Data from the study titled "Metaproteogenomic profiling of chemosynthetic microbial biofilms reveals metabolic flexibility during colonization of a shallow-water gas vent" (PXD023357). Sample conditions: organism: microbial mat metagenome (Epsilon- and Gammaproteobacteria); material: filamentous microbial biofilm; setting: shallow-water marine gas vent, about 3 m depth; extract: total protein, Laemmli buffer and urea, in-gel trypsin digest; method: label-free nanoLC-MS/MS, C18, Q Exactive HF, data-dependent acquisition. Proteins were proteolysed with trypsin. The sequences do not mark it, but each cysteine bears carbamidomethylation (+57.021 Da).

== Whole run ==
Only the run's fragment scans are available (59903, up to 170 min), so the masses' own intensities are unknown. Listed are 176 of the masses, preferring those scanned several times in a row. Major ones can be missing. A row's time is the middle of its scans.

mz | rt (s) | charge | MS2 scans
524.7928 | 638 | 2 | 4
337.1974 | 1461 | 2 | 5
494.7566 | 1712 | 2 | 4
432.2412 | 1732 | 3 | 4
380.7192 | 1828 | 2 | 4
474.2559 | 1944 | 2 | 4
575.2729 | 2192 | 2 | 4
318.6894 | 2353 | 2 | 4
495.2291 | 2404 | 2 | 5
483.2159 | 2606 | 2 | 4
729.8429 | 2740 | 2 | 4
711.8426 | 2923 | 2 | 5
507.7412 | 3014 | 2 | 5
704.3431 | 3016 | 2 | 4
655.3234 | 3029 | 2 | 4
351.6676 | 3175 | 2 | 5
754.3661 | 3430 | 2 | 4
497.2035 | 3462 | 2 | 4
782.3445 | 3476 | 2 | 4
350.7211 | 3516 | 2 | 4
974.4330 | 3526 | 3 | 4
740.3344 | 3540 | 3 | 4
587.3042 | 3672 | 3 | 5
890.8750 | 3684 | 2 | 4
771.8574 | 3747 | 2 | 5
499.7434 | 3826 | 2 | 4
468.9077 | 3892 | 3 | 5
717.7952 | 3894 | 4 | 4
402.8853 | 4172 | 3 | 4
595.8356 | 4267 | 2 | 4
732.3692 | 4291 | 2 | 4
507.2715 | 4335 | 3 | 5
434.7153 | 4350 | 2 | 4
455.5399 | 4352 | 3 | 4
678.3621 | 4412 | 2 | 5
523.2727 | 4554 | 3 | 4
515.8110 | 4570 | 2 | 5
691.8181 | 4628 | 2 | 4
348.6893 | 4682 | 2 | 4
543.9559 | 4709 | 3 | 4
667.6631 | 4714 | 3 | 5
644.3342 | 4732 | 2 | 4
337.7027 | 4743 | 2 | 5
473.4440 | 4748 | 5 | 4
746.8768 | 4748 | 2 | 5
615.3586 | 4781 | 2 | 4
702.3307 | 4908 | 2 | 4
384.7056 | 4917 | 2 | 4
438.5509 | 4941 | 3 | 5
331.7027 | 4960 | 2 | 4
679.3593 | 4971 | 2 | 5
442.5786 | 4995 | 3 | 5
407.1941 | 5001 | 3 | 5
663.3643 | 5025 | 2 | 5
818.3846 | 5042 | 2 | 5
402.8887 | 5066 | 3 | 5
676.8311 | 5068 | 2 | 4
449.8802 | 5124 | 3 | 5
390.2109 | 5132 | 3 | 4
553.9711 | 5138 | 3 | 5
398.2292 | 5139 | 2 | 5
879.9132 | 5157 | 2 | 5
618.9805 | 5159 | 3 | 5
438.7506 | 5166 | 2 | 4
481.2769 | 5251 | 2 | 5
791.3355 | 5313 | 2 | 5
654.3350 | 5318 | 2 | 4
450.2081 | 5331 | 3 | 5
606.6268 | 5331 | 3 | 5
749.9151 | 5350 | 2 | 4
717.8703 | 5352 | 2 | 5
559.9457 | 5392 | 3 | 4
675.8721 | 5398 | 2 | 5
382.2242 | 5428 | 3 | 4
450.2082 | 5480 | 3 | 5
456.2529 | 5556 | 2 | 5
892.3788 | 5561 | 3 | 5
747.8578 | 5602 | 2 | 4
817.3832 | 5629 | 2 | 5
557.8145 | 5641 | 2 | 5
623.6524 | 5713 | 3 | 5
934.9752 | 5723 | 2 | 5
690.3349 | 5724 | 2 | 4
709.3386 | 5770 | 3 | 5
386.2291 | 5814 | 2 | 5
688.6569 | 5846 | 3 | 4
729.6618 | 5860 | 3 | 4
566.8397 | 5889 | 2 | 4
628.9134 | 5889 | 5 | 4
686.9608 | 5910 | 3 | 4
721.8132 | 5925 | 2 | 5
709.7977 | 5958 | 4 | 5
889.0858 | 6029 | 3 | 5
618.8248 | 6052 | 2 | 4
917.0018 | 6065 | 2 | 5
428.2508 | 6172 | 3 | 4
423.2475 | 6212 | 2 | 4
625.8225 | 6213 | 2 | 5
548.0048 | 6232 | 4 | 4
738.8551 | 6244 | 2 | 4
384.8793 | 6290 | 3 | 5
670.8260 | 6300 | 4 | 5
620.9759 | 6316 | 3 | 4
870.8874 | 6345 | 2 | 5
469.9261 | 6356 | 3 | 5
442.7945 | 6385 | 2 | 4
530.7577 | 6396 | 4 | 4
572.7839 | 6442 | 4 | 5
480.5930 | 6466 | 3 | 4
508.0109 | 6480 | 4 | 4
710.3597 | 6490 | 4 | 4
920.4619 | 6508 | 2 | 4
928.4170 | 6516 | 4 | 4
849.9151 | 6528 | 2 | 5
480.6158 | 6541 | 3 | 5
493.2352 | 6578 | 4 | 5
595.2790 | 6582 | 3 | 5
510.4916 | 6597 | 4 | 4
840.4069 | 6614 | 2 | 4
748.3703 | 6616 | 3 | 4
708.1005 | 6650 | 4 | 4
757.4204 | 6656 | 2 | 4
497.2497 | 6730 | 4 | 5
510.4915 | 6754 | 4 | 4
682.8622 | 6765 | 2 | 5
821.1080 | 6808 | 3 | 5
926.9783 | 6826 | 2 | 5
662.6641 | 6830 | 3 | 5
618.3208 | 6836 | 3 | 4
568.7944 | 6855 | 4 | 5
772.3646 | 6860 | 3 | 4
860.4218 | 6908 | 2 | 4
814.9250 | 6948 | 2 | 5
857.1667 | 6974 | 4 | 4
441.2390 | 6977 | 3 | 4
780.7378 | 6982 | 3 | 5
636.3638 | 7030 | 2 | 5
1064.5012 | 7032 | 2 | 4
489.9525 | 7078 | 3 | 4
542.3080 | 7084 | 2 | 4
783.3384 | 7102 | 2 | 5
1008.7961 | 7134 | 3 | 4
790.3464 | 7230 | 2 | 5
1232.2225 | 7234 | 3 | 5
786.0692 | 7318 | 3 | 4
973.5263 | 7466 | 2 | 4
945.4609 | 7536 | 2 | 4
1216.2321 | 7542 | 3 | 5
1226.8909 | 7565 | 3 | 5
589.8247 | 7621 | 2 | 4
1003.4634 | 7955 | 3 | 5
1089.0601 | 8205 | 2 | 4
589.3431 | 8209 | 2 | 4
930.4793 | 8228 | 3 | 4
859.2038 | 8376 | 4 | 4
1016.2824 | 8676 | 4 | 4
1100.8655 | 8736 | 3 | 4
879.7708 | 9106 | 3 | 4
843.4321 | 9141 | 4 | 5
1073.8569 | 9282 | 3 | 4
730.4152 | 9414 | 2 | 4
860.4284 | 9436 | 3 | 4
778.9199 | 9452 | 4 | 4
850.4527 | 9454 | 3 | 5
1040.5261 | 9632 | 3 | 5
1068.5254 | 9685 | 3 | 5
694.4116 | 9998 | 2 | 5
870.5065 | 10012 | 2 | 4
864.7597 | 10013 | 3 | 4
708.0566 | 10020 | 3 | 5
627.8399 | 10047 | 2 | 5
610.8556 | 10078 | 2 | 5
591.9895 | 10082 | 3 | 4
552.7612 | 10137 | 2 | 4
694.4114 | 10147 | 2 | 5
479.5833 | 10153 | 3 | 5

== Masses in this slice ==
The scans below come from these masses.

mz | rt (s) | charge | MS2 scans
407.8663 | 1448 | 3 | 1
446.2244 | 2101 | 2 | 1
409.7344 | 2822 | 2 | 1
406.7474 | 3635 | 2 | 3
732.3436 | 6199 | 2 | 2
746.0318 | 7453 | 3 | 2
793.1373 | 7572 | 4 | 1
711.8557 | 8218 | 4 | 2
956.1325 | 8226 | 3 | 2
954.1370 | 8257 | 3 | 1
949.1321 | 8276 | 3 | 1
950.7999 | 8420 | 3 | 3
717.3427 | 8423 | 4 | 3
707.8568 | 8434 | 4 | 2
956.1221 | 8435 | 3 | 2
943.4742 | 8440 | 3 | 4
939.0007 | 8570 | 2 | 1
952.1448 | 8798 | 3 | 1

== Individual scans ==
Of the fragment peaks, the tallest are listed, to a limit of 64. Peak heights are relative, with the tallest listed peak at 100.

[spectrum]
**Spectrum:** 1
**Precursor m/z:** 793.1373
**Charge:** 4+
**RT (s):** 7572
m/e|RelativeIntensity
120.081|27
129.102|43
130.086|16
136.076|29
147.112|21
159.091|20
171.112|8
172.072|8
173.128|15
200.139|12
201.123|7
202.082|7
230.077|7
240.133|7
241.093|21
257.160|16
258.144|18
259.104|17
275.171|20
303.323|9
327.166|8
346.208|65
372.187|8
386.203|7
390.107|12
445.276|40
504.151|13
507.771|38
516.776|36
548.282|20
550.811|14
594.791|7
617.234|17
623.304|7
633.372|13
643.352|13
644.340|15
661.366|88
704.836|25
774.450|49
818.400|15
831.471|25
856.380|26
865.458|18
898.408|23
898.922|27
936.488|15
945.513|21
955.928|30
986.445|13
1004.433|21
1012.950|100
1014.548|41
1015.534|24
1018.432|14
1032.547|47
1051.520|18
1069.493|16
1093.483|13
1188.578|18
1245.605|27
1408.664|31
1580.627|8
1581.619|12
Best candidate: unknown

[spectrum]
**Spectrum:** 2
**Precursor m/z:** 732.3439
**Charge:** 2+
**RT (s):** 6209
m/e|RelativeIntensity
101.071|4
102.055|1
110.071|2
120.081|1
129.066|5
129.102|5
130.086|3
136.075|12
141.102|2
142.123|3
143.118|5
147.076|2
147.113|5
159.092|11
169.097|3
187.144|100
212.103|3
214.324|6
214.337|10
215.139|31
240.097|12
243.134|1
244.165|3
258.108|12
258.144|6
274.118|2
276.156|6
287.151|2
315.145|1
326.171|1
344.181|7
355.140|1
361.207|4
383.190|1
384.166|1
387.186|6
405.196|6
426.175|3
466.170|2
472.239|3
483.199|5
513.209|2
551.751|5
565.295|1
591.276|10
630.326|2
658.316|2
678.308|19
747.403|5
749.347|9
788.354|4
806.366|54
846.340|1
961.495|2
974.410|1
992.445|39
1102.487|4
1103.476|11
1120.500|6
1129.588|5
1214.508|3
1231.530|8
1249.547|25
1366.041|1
Best candidate: TIEQWGASWEEK (firm, 99%)
Peak identities: 187.144 -> a2+, 806.366 -> y7+, 992.445 -> y8+, 215.139 -> b2+, 1249.547 -> y10+, 678.308 -> y5+, 258.108 -> internal-EQ, 240.097 -> internal-EQ-H2O, 1103.476 -> y9-NH3+, 159.092 -> imm. W, 591.276 -> y4+, 749.347 -> y6+, 1231.530 -> y10-H2O+, 344.181 -> b3+, 1120.500 -> y9+, 276.156 -> y2+, 387.186 -> y3-H2O+, 405.196 -> y3+, 258.144 -> y2-H2O+, 147.113 -> y1+, 129.066 -> internal-GA, 129.102 -> y1-H2O+, 551.751 -> y9-H2O++, 101.071 -> imm. Q, 1102.487 -> y9-H2O+, 788.354 -> y7-H2O+, 130.086 -> y1-NH3+, 472.239 -> b4+, 658.316 -> b5+, 274.118 -> internal-SW, 287.151 -> internal-QW-CO, 630.326 -> a5+, 326.171 -> b3-H2O+, 315.145 -> internal-QW, 102.055 -> imm. E, 243.134 -> internal-IE

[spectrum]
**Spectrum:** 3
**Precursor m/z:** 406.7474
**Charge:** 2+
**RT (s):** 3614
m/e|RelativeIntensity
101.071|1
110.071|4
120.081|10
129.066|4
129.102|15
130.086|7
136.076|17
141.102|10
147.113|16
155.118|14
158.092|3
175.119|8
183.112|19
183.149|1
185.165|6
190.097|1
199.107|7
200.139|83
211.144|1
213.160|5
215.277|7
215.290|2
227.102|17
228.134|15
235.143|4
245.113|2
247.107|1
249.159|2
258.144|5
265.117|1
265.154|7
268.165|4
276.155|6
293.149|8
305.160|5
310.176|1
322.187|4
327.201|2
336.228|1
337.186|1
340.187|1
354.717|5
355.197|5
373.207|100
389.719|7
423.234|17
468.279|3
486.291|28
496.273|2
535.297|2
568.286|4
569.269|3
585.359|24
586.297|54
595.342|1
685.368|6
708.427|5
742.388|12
Best candidate: NIVLPEK (fair, 75%)
Peak identities: 373.207 -> y3+, 200.139 -> a2+, 486.291 -> y4+, 585.359 -> y5+, 227.102 -> internal-PE, 147.113 -> y1+, 228.134 -> b2+, 129.102 -> y1-H2O+, 130.086 -> y1-NH3+, 199.107 -> internal-PE-CO, 276.155 -> y2+, 185.165 -> internal-IV-CO, 213.160 -> internal-IV, 258.144 -> y2-H2O+, 355.197 -> y3-H2O+, 468.279 -> y4-H2O+, 327.201 -> b3+, 183.149 -> internal-LP-CO, 340.187 -> internal-LPE, 310.176 -> b3-NH3+, 211.144 -> internal-LP

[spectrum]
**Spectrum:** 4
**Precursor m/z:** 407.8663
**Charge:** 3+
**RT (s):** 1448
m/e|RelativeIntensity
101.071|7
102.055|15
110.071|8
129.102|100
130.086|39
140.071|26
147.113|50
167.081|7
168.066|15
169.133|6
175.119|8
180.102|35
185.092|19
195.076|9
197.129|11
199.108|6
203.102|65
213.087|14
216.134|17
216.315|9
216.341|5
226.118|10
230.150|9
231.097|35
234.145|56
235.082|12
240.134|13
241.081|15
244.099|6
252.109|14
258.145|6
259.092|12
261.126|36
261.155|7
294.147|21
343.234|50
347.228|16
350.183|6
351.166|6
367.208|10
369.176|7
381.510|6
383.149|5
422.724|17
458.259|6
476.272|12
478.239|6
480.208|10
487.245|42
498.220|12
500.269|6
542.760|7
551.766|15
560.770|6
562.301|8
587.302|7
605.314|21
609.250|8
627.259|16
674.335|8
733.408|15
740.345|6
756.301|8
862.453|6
Best candidate: TEEEKEEISK (firm, 99%)
Peak identities: 129.102 -> y1-H2O+, 203.102 -> a2+, 234.145 -> y2+, 147.113 -> y1+, 487.245 -> y8-H2O++, 130.086 -> y1-NH3+, 231.097 -> b2+, 605.314 -> y5+, 216.134 -> y2-H2O+, 422.724 -> y7-H2O++, 347.228 -> y3+, 102.055 -> imm. E, 241.081 -> internal-EE-H2O, 551.766 -> y9-H2O++, 733.408 -> y6+, 213.087 -> b2-H2O+, 240.134 -> internal-EK-H2O, 476.272 -> y4+, 259.092 -> internal-EE, 367.208 -> y6++, 230.150 -> internal-EK-CO, 587.302 -> y5-H2O+, 458.259 -> y4-H2O+, 560.770 -> y9++, 258.145 -> internal-EK, 500.269 -> internal-KEEI, 862.453 -> y7+

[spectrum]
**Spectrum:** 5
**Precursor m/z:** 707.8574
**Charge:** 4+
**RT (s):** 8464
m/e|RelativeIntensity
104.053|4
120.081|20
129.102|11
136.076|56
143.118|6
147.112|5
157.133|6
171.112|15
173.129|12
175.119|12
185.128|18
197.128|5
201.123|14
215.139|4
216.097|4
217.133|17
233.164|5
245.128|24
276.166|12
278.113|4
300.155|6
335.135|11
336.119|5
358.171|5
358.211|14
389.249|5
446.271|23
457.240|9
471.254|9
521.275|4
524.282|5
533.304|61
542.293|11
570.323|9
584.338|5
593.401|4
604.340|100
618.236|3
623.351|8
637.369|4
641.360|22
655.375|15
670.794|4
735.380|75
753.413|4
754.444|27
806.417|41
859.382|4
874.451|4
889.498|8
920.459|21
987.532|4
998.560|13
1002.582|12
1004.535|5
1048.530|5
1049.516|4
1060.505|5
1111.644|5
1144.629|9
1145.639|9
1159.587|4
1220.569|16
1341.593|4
Best candidate: LAISQAAVPFIYGNYGDQNAMASGITR (firm, 99%)
Peak identities: 604.340 -> y6+, 735.380 -> y7+, 533.304 -> y5+, 136.076 -> imm. Y, 806.417 -> y8+, 754.444 -> b8+, 245.128 -> internal-PF, 446.271 -> y4+, 920.459 -> y9+, 120.081 -> imm. F, 185.128 -> b2+, 217.133 -> internal-PF-CO, 1220.569 -> y12+, 655.375 -> b7+, 171.112 -> internal-AV, 358.211 -> internal-PFI, 201.123 -> internal-IS, 998.560 -> b10+, 175.119 -> y1+, 276.166 -> y2+, 173.129 -> internal-IS-CO, 335.135 -> internal-YGN, 157.133 -> a2+, 143.118 -> internal-AV-CO, 389.249 -> y3+, 197.128 -> internal-VP, 358.171 -> internal-SQAA, 584.338 -> b6+, 1111.644 -> b11+, 336.119 -> internal-YGD, 637.369 -> b7-H2O+, 216.097 -> internal-SQ, 104.053 -> imm. M, 521.275 -> internal-PFIY, 278.113 -> internal-NY, 859.382 -> y16++, 215.139 -> internal-IT

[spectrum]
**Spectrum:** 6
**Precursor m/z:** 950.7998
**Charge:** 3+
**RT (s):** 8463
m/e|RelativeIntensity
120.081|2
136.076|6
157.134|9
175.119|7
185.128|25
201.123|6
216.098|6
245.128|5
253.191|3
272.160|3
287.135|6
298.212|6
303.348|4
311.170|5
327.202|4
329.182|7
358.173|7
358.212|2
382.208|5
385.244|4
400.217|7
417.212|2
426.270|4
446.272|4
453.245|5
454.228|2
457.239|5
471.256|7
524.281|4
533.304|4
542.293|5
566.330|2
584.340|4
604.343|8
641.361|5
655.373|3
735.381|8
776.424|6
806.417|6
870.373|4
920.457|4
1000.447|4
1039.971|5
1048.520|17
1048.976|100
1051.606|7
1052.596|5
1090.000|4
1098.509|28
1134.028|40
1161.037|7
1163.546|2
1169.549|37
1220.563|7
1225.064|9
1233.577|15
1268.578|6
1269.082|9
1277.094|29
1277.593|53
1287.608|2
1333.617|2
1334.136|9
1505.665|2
Best candidate: none found

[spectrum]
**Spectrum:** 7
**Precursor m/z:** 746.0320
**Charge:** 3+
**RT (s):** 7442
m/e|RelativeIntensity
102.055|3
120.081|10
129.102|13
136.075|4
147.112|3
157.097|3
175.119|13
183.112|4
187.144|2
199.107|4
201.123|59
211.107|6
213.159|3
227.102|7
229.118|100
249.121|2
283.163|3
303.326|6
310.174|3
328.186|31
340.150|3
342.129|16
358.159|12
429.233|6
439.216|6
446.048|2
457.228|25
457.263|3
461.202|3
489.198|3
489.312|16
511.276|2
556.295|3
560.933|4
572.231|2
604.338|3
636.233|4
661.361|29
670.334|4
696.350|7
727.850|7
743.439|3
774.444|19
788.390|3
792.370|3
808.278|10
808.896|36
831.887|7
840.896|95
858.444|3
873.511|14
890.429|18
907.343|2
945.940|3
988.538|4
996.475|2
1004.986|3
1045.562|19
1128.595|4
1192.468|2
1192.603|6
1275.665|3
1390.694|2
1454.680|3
Best candidate: VEVEVPEDYMGDVIGDVSKR (firm, 99%)
Peak identities: 229.118 -> b2+, 840.896 -> y15++, 201.123 -> a2+, 328.186 -> b3+, 661.361 -> y6+, 457.228 -> b4+, 774.444 -> y7+, 1045.562 -> y10+, 890.429 -> y16++, 342.129 -> internal-PED, 489.312 -> y4+, 873.511 -> y8+, 175.119 -> y1+, 358.159 -> internal-EVE, 727.850 -> y13++, 831.887 -> y15-H2O++, 227.102 -> internal-PE, 211.107 -> b2-H2O+, 439.216 -> b4-H2O+, 429.233 -> a4+, 199.107 -> internal-PE-CO, 636.233 -> internal-PEDYM, 670.334 -> y12++, 136.075 -> imm. Y, 988.538 -> y9+, 340.150 -> internal-EVE-H2O, 213.159 -> internal-VI, 945.940 -> y17-H2O++, 102.055 -> imm. E, 310.174 -> b3-H2O+, 792.370 -> y14++, 1454.680 -> y13+, 604.338 -> y5+, 556.295 -> b5+

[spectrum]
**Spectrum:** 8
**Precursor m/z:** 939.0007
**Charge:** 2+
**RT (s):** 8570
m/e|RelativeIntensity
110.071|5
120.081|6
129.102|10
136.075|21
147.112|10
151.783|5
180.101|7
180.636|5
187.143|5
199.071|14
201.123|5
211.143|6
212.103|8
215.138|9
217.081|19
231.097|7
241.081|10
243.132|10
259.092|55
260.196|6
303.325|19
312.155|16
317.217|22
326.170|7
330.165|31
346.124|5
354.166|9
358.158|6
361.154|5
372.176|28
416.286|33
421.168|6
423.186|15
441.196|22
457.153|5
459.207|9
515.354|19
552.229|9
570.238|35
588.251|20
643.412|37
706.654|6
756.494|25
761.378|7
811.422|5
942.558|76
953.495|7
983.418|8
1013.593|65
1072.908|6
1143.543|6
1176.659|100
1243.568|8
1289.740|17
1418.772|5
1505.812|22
Best candidate: EEISEIYAGEIGAVVGLK (firm, 99%)
Peak identities: 1176.659 -> y12+, 942.558 -> y10+, 1013.593 -> y11+, 259.092 -> b2+, 643.412 -> y7+, 570.238 -> b5-H2O+, 416.286 -> y4+, 330.165 -> internal-EIS, 372.176 -> b3+, 756.494 -> y8+, 441.196 -> b4-H2O+, 317.217 -> y3+, 1505.812 -> y15+, 136.075 -> imm. Y, 588.251 -> b5+, 217.081 -> internal-SE, 515.354 -> y5+, 1289.740 -> y13+, 312.155 -> internal-EIS-H2O, 199.071 -> internal-SE-H2O, 243.132 -> internal-EI, 241.081 -> b2-H2O+, 147.112 -> y1+, 129.102 -> y1-H2O+, 215.138 -> internal-EI-CO, 459.207 -> b4+, 354.166 -> b3-H2O+, 231.097 -> a2+, 260.196 -> y2+, 421.168 -> internal-YAGE, 1418.772 -> y14+, 201.123 -> internal-IS

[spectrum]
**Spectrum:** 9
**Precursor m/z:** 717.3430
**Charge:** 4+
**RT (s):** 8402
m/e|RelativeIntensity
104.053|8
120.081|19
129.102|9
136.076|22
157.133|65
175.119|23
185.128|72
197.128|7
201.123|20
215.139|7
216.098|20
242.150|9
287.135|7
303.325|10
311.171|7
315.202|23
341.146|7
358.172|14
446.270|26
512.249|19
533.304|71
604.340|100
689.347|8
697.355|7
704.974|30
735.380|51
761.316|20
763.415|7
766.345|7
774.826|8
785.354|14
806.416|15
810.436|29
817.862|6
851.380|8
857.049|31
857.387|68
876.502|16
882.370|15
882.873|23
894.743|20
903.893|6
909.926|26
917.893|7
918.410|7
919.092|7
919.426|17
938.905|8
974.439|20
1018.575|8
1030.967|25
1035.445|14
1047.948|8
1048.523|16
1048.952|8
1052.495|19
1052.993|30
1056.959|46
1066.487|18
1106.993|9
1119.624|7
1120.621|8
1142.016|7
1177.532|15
Best candidate: LAISQAAVPFIYGNYGDQNAMASGITR plus a calcium ion in place of two protons (+37.947 Da), site not determined (speculative, 35%) or LAISQAAVPFIYGNYGDQNAMASGLTR with a calcium ion in place of two protons (+37.947 Da) (unlocalised) (speculative, 5%)
Peak identities (best match): 604.340 -> y6+, 185.128 -> b2+, 533.304 -> y5+, 157.133 -> a2+, 735.380 -> y7+, 1056.959 -> y19++, 446.270 -> y4+, 175.119 -> y1+, 136.076 -> imm. Y, 201.123 -> internal-IS, 216.098 -> internal-SQ, 120.081 -> imm. F, 1048.523 -> y10+, 806.416 -> y8+, 1177.532 -> y22++, 358.172 -> internal-SQAA, 242.150 -> internal-AAV, 104.053 -> imm. M, 1047.948 -> y19-H2O++, 215.139 -> internal-IT, 1142.016 -> y21++, 197.128 -> internal-VP, 287.135 -> internal-SQA

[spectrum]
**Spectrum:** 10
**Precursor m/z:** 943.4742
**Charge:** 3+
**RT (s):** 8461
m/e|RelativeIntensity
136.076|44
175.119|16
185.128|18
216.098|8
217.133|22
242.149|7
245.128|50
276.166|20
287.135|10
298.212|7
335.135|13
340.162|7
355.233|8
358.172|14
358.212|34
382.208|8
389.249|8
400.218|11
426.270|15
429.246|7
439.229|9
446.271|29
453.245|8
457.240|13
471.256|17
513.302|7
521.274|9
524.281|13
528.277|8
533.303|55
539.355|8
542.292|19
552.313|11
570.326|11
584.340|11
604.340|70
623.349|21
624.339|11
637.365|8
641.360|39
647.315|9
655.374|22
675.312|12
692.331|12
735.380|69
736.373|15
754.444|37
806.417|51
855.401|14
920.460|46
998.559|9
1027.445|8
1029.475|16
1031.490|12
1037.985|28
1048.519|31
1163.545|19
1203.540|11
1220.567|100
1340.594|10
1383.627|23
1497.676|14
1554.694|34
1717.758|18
Same neutral mass as scan 5, at another charge and at about the same time. The peaks in common include that scan's y3+, y4+, y5+, y6+, y7+, y8+, y9+ and y12+.
Best candidate: LAISQAAVPFIYGNYGDQNAMASGITR (firm, 99%)
Peak identities: 1220.567 -> y12+, 604.340 -> y6+, 735.380 -> y7+, 533.303 -> y5+, 806.417 -> y8+, 245.128 -> internal-PF, 920.460 -> y9+, 136.076 -> imm. Y, 754.444 -> b8+, 358.212 -> internal-PFI, 1554.694 -> y15+, 1048.519 -> y10+, 446.271 -> y4+, 1037.985 -> y19++, 1383.627 -> y13+, 217.133 -> internal-PF-CO, 655.374 -> b7+, 276.166 -> y2+, 1163.545 -> y11+, 185.128 -> b2+, 1717.758 -> y16+, 175.119 -> y1+, 1029.475 -> y19-NH3++, 358.172 -> internal-SQAA, 1497.676 -> y14+, 335.135 -> internal-YGN, 1031.490 -> y10-NH3+, 584.340 -> b6+, 1203.540 -> y12-NH3+, 400.218 -> internal-AISQ, 287.135 -> internal-SQA, 521.274 -> internal-PFIY, 998.559 -> b10+, 216.098 -> internal-SQ, 637.365 -> b7-H2O+, 389.249 -> y3+, 429.246 -> y4-NH3+, 298.212 -> b3+, 513.302 -> b5+, 242.149 -> internal-AAV

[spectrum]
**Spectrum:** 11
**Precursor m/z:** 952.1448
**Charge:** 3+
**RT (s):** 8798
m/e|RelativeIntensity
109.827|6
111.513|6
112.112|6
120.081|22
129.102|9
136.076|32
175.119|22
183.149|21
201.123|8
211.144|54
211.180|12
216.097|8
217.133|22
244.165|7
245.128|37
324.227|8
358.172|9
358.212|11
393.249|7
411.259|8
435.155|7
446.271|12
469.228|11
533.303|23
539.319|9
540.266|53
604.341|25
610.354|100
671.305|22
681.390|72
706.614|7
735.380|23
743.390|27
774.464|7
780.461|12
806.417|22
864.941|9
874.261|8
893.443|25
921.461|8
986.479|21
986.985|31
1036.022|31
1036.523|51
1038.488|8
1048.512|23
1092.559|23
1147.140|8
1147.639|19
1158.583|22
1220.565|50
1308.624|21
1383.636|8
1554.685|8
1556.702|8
Relative to scan 10, the neutral mass is about 26.01 Da heavier. The peaks in common include that scan's y5+, y6+, y7+, y8+, y10+, y12+, y13+ and y15+. Shifted by that mass: that scan's b2+ to 211.144, b3+ to 324.227, b5+ to 539.319, b6+ to 610.354, b7+ to 681.390.
Best candidate: (+26)-LAISQAAVPFIYGNYGDQNAMASGITR (fair, 80%) or (+26)-LAISQAAVPFIYGNYGDQNAMASGLTR (speculative, 10%)
Peak identities (best match): 610.354 -> b6+, 681.390 -> b7+, 211.144 -> b2+, 1220.565 -> y12+, 245.128 -> internal-PF, 136.076 -> imm. Y, 604.341 -> y6+, 533.303 -> y5+, 1048.512 -> y10+, 735.380 -> y7+, 217.133 -> internal-PF-CO, 806.417 -> y8+, 120.081 -> imm. F, 175.119 -> y1+, 183.149 -> a2+, 446.271 -> y4+, 780.461 -> b8+, 358.212 -> internal-PFI, 539.319 -> b5+, 358.172 -> internal-SQAA, 201.123 -> internal-IS, 324.227 -> b3+, 1554.685 -> y15+, 1383.636 -> y13+, 411.259 -> b4+, 216.097 -> internal-SQ, 393.249 -> b4-H2O+, 112.112 -> a1+

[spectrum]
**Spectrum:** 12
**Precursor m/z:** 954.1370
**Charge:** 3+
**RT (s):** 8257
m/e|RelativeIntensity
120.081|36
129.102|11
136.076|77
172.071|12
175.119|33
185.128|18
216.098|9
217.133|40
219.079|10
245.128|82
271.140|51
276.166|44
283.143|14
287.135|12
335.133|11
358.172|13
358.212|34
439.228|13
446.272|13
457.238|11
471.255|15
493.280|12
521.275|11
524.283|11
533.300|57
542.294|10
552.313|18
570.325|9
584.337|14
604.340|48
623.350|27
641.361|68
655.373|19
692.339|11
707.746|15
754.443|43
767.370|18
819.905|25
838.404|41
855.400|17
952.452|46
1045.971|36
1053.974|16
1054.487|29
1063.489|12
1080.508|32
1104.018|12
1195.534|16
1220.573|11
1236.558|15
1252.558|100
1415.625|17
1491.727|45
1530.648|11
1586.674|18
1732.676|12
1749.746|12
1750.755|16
Compared with scan 10, this peptide measures about 31.99 Da heavier. The peaks in common include scan 10's b6+, b7+, b8+, y1+, y2+, y4+, y5+ and y6+. Moved by the same mass: scan 10's y7+ to 767.370, y8+ to 838.404, y9+ to 952.452, y10+ to 1080.508, y11+ to 1195.534.
Best candidate: LAISQAAVPFIYGNYGDQNAM(diox)ASGITR (fair, 80%) or LAISQAAVPFIYGNYGDQNAM(diox)ASGLTR (speculative, 10%)
Peak identities (best match): 1252.558 -> y12+, 245.128 -> internal-PF, 136.076 -> imm. Y, 533.300 -> y5+, 271.140 -> internal-QAA, 604.340 -> y6+, 952.452 -> y9+, 276.166 -> y2+, 754.443 -> b8+, 838.404 -> y8+, 217.133 -> internal-PF-CO, 120.081 -> imm. F, 358.212 -> internal-PFI, 175.119 -> y1+, 1080.508 -> y10+, 655.373 -> b7+, 185.128 -> b2+, 1586.674 -> y15+, 767.370 -> y7+, 1415.625 -> y13+, 1750.755 -> y16+ isotope, 1195.534 -> y11+, 1053.974 -> y19++, 584.337 -> b6+, 358.172 -> internal-SQAA, 446.272 -> y4+, 1063.489 -> y10-NH3+, 287.135 -> internal-SQA, 1749.746 -> y16+, 172.071 -> internal-GN, 335.133 -> internal-YGN, 692.339 -> internal-PFIYGN, 521.275 -> internal-PFIY, 216.098 -> internal-SQ

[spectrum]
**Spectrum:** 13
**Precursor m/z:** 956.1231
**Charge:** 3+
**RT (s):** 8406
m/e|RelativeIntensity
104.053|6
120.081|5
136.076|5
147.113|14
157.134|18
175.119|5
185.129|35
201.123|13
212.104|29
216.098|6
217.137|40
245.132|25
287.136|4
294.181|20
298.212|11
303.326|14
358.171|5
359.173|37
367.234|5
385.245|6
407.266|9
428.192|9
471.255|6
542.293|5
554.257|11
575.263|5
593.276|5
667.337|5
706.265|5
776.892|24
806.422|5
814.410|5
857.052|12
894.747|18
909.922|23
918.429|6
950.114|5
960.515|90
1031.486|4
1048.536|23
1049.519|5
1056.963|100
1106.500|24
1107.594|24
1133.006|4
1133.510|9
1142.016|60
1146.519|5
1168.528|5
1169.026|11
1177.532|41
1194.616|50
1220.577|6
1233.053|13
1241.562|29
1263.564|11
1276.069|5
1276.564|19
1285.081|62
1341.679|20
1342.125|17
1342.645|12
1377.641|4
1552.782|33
Best candidate: LAISQAAVPFIYGNYGDQNAMASGITR with a calcium ion in place of two protons (+37.947 Da); the site is not settled (speculative, 35%) or LAISQAAVPFIYGNYGDQNAMASGLTR + a calcium ion in place of two protons (+37.947 Da) (site open) (speculative, 5%)
Peak identities (best match): 1056.963 -> y19++, 1285.081 -> y24++, 1142.016 -> y21++, 1177.532 -> y22++, 185.129 -> b2+, 1241.562 -> y23++, 1106.500 -> y20++, 1276.564 -> y24-NH3++, 157.134 -> a2+, 894.747 -> y25+++, 201.123 -> internal-IS, 1233.053 -> y23-NH3++, 857.052 -> y24+++, 1169.026 -> y22-NH3++, 298.212 -> b3+, 1133.510 -> y21-NH3++, 104.053 -> imm. M, 385.245 -> b4+, 216.098 -> internal-SQ, 918.429 -> y26+++, 950.114 -> precursor-H2O+++, 136.076 -> imm. Y, 806.422 -> y8+, 120.081 -> imm. F, 175.119 -> y1+, 367.234 -> b4-H2O+, 358.171 -> internal-SQAA, 1276.069 -> y24-H2O++, 1168.528 -> y22-H2O++, 1133.006 -> y21-H2O++, 287.136 -> internal-SQA

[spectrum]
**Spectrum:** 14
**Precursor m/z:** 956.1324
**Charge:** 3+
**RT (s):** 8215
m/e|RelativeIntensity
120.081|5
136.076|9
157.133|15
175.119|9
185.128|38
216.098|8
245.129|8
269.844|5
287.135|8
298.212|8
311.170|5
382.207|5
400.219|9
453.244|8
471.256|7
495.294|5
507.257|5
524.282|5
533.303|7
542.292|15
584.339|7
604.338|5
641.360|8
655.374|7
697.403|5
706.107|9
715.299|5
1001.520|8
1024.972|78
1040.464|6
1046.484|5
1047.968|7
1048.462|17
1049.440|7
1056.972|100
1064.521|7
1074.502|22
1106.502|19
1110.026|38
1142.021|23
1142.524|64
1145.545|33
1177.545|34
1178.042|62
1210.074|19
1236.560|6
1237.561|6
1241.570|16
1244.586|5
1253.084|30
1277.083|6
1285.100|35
Best candidate: LAISQAAVPFIYGNYGDQNAM(ox)ASGITR + a sodium ion in place of a proton (+21.982 Da) (site open) (speculative, 35%) or LAISQAAVPFIYGNYGDQNAM(ox)ASGLTR with a sodium ion in place of a proton (+21.982 Da) (unlocalised) (speculative, 5%)
Peak identities (best match): 1056.972 -> y19++, 1024.972 -> y19-CH4SO++, 1178.042 -> y22++ isotope, 185.128 -> b2+, 1110.026 -> y21-CH4SO++, 1285.100 -> y24++, 1177.545 -> y22++, 1145.545 -> y22-CH4SO++, 1253.084 -> y24-CH4SO++, 1142.021 -> y21++, 1074.502 -> y20-CH4SO++, 1106.502 -> y20++, 1048.462 -> y19-NH3++, 1241.570 -> y23++, 157.133 -> a2+, 175.119 -> y1+, 136.076 -> imm. Y, 400.219 -> internal-AISQ, 287.135 -> internal-SQA, 245.129 -> internal-PF, 298.212 -> b3+, 216.098 -> internal-SQ, 1064.521 -> y10+, 1047.968 -> y19-H2O++, 655.374 -> b7+, 533.303 -> y5+, 584.339 -> b6+, 604.338 -> y6+, 120.081 -> imm. F, 495.294 -> b5-H2O+

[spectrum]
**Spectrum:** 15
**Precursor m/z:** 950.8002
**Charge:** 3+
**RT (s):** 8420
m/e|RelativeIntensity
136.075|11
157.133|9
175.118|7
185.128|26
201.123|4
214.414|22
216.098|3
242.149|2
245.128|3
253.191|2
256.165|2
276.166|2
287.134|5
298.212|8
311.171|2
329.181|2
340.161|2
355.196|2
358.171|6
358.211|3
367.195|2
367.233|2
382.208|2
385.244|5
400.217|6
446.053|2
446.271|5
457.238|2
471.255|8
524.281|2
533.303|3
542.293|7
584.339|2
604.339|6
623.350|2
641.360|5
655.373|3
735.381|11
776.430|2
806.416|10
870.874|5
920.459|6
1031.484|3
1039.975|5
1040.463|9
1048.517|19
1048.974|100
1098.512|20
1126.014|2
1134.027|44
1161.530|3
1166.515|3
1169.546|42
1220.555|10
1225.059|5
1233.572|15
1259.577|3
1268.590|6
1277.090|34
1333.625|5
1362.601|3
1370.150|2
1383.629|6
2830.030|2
Best candidate: unknown

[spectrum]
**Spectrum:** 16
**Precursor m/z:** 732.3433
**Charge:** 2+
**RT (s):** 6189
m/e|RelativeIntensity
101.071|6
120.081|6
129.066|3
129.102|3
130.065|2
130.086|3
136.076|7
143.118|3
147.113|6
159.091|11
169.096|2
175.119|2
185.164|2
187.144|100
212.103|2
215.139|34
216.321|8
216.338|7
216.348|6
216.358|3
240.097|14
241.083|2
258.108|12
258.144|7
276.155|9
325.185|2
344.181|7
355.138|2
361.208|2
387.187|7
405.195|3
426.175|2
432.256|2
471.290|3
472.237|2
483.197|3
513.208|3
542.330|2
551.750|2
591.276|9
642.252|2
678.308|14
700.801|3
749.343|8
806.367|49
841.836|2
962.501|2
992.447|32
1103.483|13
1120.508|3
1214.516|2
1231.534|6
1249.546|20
Same precursor as scan 2 and at about the same time. The peaks in common include that scan's y3+, y4+, y5+, y6+, y7+, y8+, y9+ and y10+.
Best candidate: TIEQWGASWEEK (firm, 99%)
Peak identities: 187.144 -> a2+, 806.367 -> y7+, 215.139 -> b2+, 992.447 -> y8+, 1249.546 -> y10+, 240.097 -> internal-EQ-H2O, 678.308 -> y5+, 1103.483 -> y9-NH3+, 258.108 -> internal-EQ, 159.091 -> imm. W, 591.276 -> y4+, 276.155 -> y2+, 749.343 -> y6+, 387.187 -> y3-H2O+, 258.144 -> y2-H2O+, 344.181 -> b3+, 147.113 -> y1+, 1231.534 -> y10-H2O+, 101.071 -> imm. Q, 1120.508 -> y9+, 405.195 -> y3+, 129.066 -> internal-GA, 129.102 -> y1-H2O+, 130.086 -> y1-NH3+, 472.237 -> b4+, 551.750 -> y9-H2O++

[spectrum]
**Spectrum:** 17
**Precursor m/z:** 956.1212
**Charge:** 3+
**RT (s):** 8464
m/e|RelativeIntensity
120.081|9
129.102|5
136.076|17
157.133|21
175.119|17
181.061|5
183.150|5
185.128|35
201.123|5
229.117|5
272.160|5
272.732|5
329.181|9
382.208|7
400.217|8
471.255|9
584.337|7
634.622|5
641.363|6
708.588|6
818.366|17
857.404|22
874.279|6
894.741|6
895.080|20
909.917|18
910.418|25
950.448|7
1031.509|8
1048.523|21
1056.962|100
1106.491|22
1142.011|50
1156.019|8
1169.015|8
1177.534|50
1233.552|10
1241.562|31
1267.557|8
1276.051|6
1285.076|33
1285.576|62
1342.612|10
Best candidate: LAISQAAVPFIYGNYGDQNAMASGITR + a calcium ion in place of two protons (+37.947 Da) (site open) (speculative, 35%) or LAISQAAVPFIYGNYGDQNAMASGLTR with a calcium ion in place of two protons (+37.947 Da); the site is not settled (speculative, 5%)
Peak identities (best match): 1056.962 -> y19++, 1285.576 -> y24++ isotope, 1177.534 -> y22++, 1142.011 -> y21++, 185.128 -> b2+, 1285.076 -> y24++, 1241.562 -> y23++, 1106.491 -> y20++, 157.133 -> a2+, 1048.523 -> y10+, 136.076 -> imm. Y, 175.119 -> y1+, 329.181 -> internal-ISQ, 120.081 -> imm. F, 400.217 -> internal-AISQ, 1169.015 -> y22-NH3++, 950.448 -> precursor-NH3+++, 584.337 -> b6+, 272.160 -> internal-AIS, 201.123 -> internal-IS

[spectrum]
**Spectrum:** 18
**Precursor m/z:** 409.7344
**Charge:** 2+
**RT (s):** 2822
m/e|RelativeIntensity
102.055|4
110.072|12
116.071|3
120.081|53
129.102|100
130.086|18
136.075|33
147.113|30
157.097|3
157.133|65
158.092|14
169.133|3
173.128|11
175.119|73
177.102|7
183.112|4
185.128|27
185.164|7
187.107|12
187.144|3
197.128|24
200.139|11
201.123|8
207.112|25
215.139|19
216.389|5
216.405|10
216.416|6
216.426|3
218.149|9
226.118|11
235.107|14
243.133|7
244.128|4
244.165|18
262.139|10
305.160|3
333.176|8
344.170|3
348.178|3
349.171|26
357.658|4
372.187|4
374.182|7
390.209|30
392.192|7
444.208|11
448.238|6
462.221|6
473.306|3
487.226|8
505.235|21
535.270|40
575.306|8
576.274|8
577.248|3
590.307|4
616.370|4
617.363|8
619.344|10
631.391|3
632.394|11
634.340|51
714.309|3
Best candidate: ALVSVSDK (good, 95%)
Peak identities: 129.102 -> y1-H2O+, 157.133 -> a2+, 634.340 -> y6+, 535.270 -> y5+, 147.113 -> y1+, 185.128 -> b2+, 349.171 -> y3+, 130.086 -> y1-NH3+, 262.139 -> y2+, 448.238 -> y4+, 244.128 -> y2-H2O+

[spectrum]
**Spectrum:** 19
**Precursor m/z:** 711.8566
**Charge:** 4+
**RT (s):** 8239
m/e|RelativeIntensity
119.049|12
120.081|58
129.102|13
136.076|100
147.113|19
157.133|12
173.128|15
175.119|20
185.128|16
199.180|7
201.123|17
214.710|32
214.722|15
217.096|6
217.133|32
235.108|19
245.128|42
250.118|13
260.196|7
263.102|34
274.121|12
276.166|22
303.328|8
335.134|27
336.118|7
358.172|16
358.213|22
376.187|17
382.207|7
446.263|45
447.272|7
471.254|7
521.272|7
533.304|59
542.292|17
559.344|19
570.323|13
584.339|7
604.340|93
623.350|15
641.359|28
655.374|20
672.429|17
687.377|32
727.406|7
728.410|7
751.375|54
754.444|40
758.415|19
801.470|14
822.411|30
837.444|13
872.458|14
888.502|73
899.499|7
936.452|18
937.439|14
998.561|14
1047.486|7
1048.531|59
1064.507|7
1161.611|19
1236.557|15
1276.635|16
Compared with scan 10, this peptide measures about 16.00 Da heavier. Recurring here: scan 10's b6+, b7+, b8+, b10+, y1+, y2+, y5+ and y6+. Moved by the same mass: scan 10's y7+ to 751.375, y8+ to 822.411, y9+ to 936.452, y10+ to 1064.507, y12+ to 1236.557.
Best candidate: LAISQAAVPFIYGNYGDQNAM(ox)ASGITR (firm, 99%)
Peak identities: 136.076 -> imm. Y, 604.340 -> y6+, 533.304 -> y5+, 120.081 -> imm. F, 751.375 -> y7+, 245.128 -> internal-PF, 754.444 -> b8+, 687.377 -> y7-CH4SO+, 217.133 -> internal-PF-CO, 822.411 -> y8+, 335.134 -> internal-YGN, 358.213 -> internal-PFI, 276.166 -> y2+, 175.119 -> y1+, 655.374 -> b7+, 758.415 -> y8-CH4SO+, 936.452 -> y9+, 201.123 -> internal-IS, 376.187 -> y7++, 185.128 -> b2+, 358.172 -> internal-SQAA, 173.128 -> internal-IS-CO, 1236.557 -> y12+, 872.458 -> y9-CH4SO+, 998.561 -> b10+, 157.133 -> a2+, 584.339 -> b6+, 336.118 -> internal-YGD, 1064.507 -> y10+, 521.272 -> internal-PFIY, 1047.486 -> y10-NH3+

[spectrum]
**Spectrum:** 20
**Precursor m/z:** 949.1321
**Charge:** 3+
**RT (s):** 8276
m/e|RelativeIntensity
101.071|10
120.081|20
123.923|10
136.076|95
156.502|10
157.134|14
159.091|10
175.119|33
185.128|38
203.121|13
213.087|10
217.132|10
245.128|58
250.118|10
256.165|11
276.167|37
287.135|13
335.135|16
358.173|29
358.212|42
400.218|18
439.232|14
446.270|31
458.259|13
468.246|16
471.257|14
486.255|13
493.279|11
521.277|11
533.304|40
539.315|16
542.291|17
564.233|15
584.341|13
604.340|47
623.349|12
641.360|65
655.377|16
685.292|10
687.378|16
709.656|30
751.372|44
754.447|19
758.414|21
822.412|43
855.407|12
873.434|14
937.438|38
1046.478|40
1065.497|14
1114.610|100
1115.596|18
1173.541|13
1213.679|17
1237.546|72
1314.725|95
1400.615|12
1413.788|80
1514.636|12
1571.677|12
Compared with scan 19, the neutral mass is about 0.98 Da heavier. Shared peaks include that scan's b7+, b8+, y1+, y2+, y5+, y6+, y7+ and y8+. Moved by the same mass: that scan's y9+ to 937.438, y10+ to 1065.497, y12+ to 1237.546.
Best candidate: LAISQAAVPFIYGNYGDQN(deam)AM(ox)ASGITR (good, 85%) or LAISQAAVPFIYGNYGDQN(deam)AM(ox)ASGLTR (speculative, 10%)
Peak identities (best match): 136.076 -> imm. Y, 1237.546 -> y12+, 245.128 -> internal-PF, 604.340 -> y6+, 751.372 -> y7+, 822.412 -> y8+, 358.212 -> internal-PFI, 533.304 -> y5+, 1046.478 -> y19++, 937.438 -> y9+, 185.128 -> b2+, 276.167 -> y2+, 175.119 -> y1+, 446.270 -> y4+, 358.173 -> internal-SQAA, 758.414 -> y8-CH4SO+, 120.081 -> imm. F, 754.447 -> b8+, 400.218 -> internal-AISQ, 687.378 -> y7-CH4SO+, 335.135 -> internal-YGN, 655.377 -> b7+, 1065.497 -> y10+, 157.134 -> a2+, 1173.541 -> y12-CH4SO+, 287.135 -> internal-SQA, 584.341 -> b6+, 1514.636 -> y14+, 1571.677 -> y15+, 1400.615 -> y13+, 521.277 -> internal-PFIY, 101.071 -> imm. Q, 217.132 -> internal-PF-CO

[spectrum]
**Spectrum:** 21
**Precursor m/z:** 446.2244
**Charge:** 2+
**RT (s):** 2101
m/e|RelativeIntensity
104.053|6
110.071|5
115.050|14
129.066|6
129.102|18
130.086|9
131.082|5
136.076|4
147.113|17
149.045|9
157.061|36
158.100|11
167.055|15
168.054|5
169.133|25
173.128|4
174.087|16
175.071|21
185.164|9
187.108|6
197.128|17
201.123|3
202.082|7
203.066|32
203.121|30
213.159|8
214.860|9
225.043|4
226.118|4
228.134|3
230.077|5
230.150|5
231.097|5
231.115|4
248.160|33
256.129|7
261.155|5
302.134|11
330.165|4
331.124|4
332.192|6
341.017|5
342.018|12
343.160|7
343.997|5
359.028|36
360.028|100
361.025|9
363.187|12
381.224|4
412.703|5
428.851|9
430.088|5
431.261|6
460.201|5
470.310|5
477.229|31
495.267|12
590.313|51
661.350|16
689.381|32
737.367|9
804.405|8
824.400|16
Best candidate: SDVLNDTK (firm, 99%)
Peak identities: 590.313 -> y5+, 248.160 -> y2+, 689.381 -> y6+, 203.066 -> b2+, 477.229 -> y4+, 175.071 -> a2+, 129.102 -> y1-H2O+, 147.113 -> y1+, 363.187 -> y3+, 302.134 -> b3+, 130.086 -> y1-NH3+, 804.405 -> y7+, 343.160 -> internal-LND, 460.201 -> y4-NH3+, 230.150 -> y2-H2O+, 331.124 -> internal-NDT

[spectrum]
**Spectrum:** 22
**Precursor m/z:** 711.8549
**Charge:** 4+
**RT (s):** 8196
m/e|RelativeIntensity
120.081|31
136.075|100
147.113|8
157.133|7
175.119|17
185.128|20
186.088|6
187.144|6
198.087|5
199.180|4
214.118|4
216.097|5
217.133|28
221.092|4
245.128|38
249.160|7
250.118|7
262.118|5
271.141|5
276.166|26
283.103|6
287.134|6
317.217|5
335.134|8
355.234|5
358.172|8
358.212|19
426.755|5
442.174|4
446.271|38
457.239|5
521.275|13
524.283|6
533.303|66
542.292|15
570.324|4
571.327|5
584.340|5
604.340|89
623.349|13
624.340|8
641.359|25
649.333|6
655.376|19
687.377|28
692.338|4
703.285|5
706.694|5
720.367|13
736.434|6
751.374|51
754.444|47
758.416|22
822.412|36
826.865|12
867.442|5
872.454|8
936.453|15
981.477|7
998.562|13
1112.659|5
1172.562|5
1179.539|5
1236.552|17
Same precursor as scan 19. Shared peaks include scan 19's y1+, y2+, y5+, y6+, y7+, y8+, y9+ and y12+.
Best candidate: LAISQAAVPFIYGNYGDQNAM(ox)ASGITR (firm, 99%)
Peak identities: 136.075 -> imm. Y, 604.340 -> y6+, 533.303 -> y5+, 751.374 -> y7+, 754.444 -> b8+, 446.271 -> y4+, 245.128 -> internal-PF, 822.412 -> y8+, 120.081 -> imm. F, 687.377 -> y7-CH4SO+, 217.133 -> internal-PF-CO, 276.166 -> y2+, 758.416 -> y8-CH4SO+, 185.128 -> b2+, 655.376 -> b7+, 358.212 -> internal-PFI, 1236.552 -> y12+, 175.119 -> y1+, 936.453 -> y9+, 521.275 -> internal-PFIY, 998.562 -> b10+, 358.172 -> internal-SQAA, 335.134 -> internal-YGN, 872.454 -> y9-CH4SO+, 157.133 -> a2+, 287.134 -> internal-SQA, 736.434 -> b8-H2O+, 186.088 -> internal-NA, 1172.562 -> y12-CH4SO+, 1179.539 -> y11+, 216.097 -> internal-SQ, 584.340 -> b6+, 271.141 -> internal-QAA, 198.087 -> internal-SQ-H2O, 692.338 -> internal-PFIYGN, 221.092 -> internal-YG

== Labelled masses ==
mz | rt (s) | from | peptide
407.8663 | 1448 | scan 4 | TEEEKEEISK
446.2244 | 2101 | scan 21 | SDVLNDTK
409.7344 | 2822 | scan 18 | ALVSVSDK
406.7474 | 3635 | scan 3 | NIVLPEK (uncertain)
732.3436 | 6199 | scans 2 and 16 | TIEQWGASWEEK
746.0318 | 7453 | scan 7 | VEVEVPEDYMGDVIGDVSKR
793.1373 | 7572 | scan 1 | unknown
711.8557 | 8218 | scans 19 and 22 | LAISQAAVPFIYGNYGDQNAM(ox)ASGITR
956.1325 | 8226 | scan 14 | LAISQAAVPFIYGNYGDQNAM(ox)ASGITR with a sodium ion in place of a proton (+21.982 Da) (unlocalised) (only a guess)
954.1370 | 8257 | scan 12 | LAISQAAVPFIYGNYGDQNAM(diox)ASGITR (I or L uncertain)
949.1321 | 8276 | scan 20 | LAISQAAVPFIYGNYGDQN(deam)AM(ox)ASGITR
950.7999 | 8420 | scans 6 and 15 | unknown
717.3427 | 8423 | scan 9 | LAISQAAVPFIYGNYGDQNAMASGITR with a calcium ion in place of two protons (+37.947 Da); the site is not settled (only a guess)
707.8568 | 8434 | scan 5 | LAISQAAVPFIYGNYGDQNAMASGITR
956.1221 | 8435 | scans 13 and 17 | LAISQAAVPFIYGNYGDQNAMASGITR plus a calcium ion in place of two protons (+37.947 Da), site not determined (only a guess)
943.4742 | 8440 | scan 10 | LAISQAAVPFIYGNYGDQNAMASGITR
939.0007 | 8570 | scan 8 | EEISEIYAGEIGAVVGLK
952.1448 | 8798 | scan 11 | (+26)-LAISQAAVPFIYGNYGDQNAMASGITR (I or L uncertain)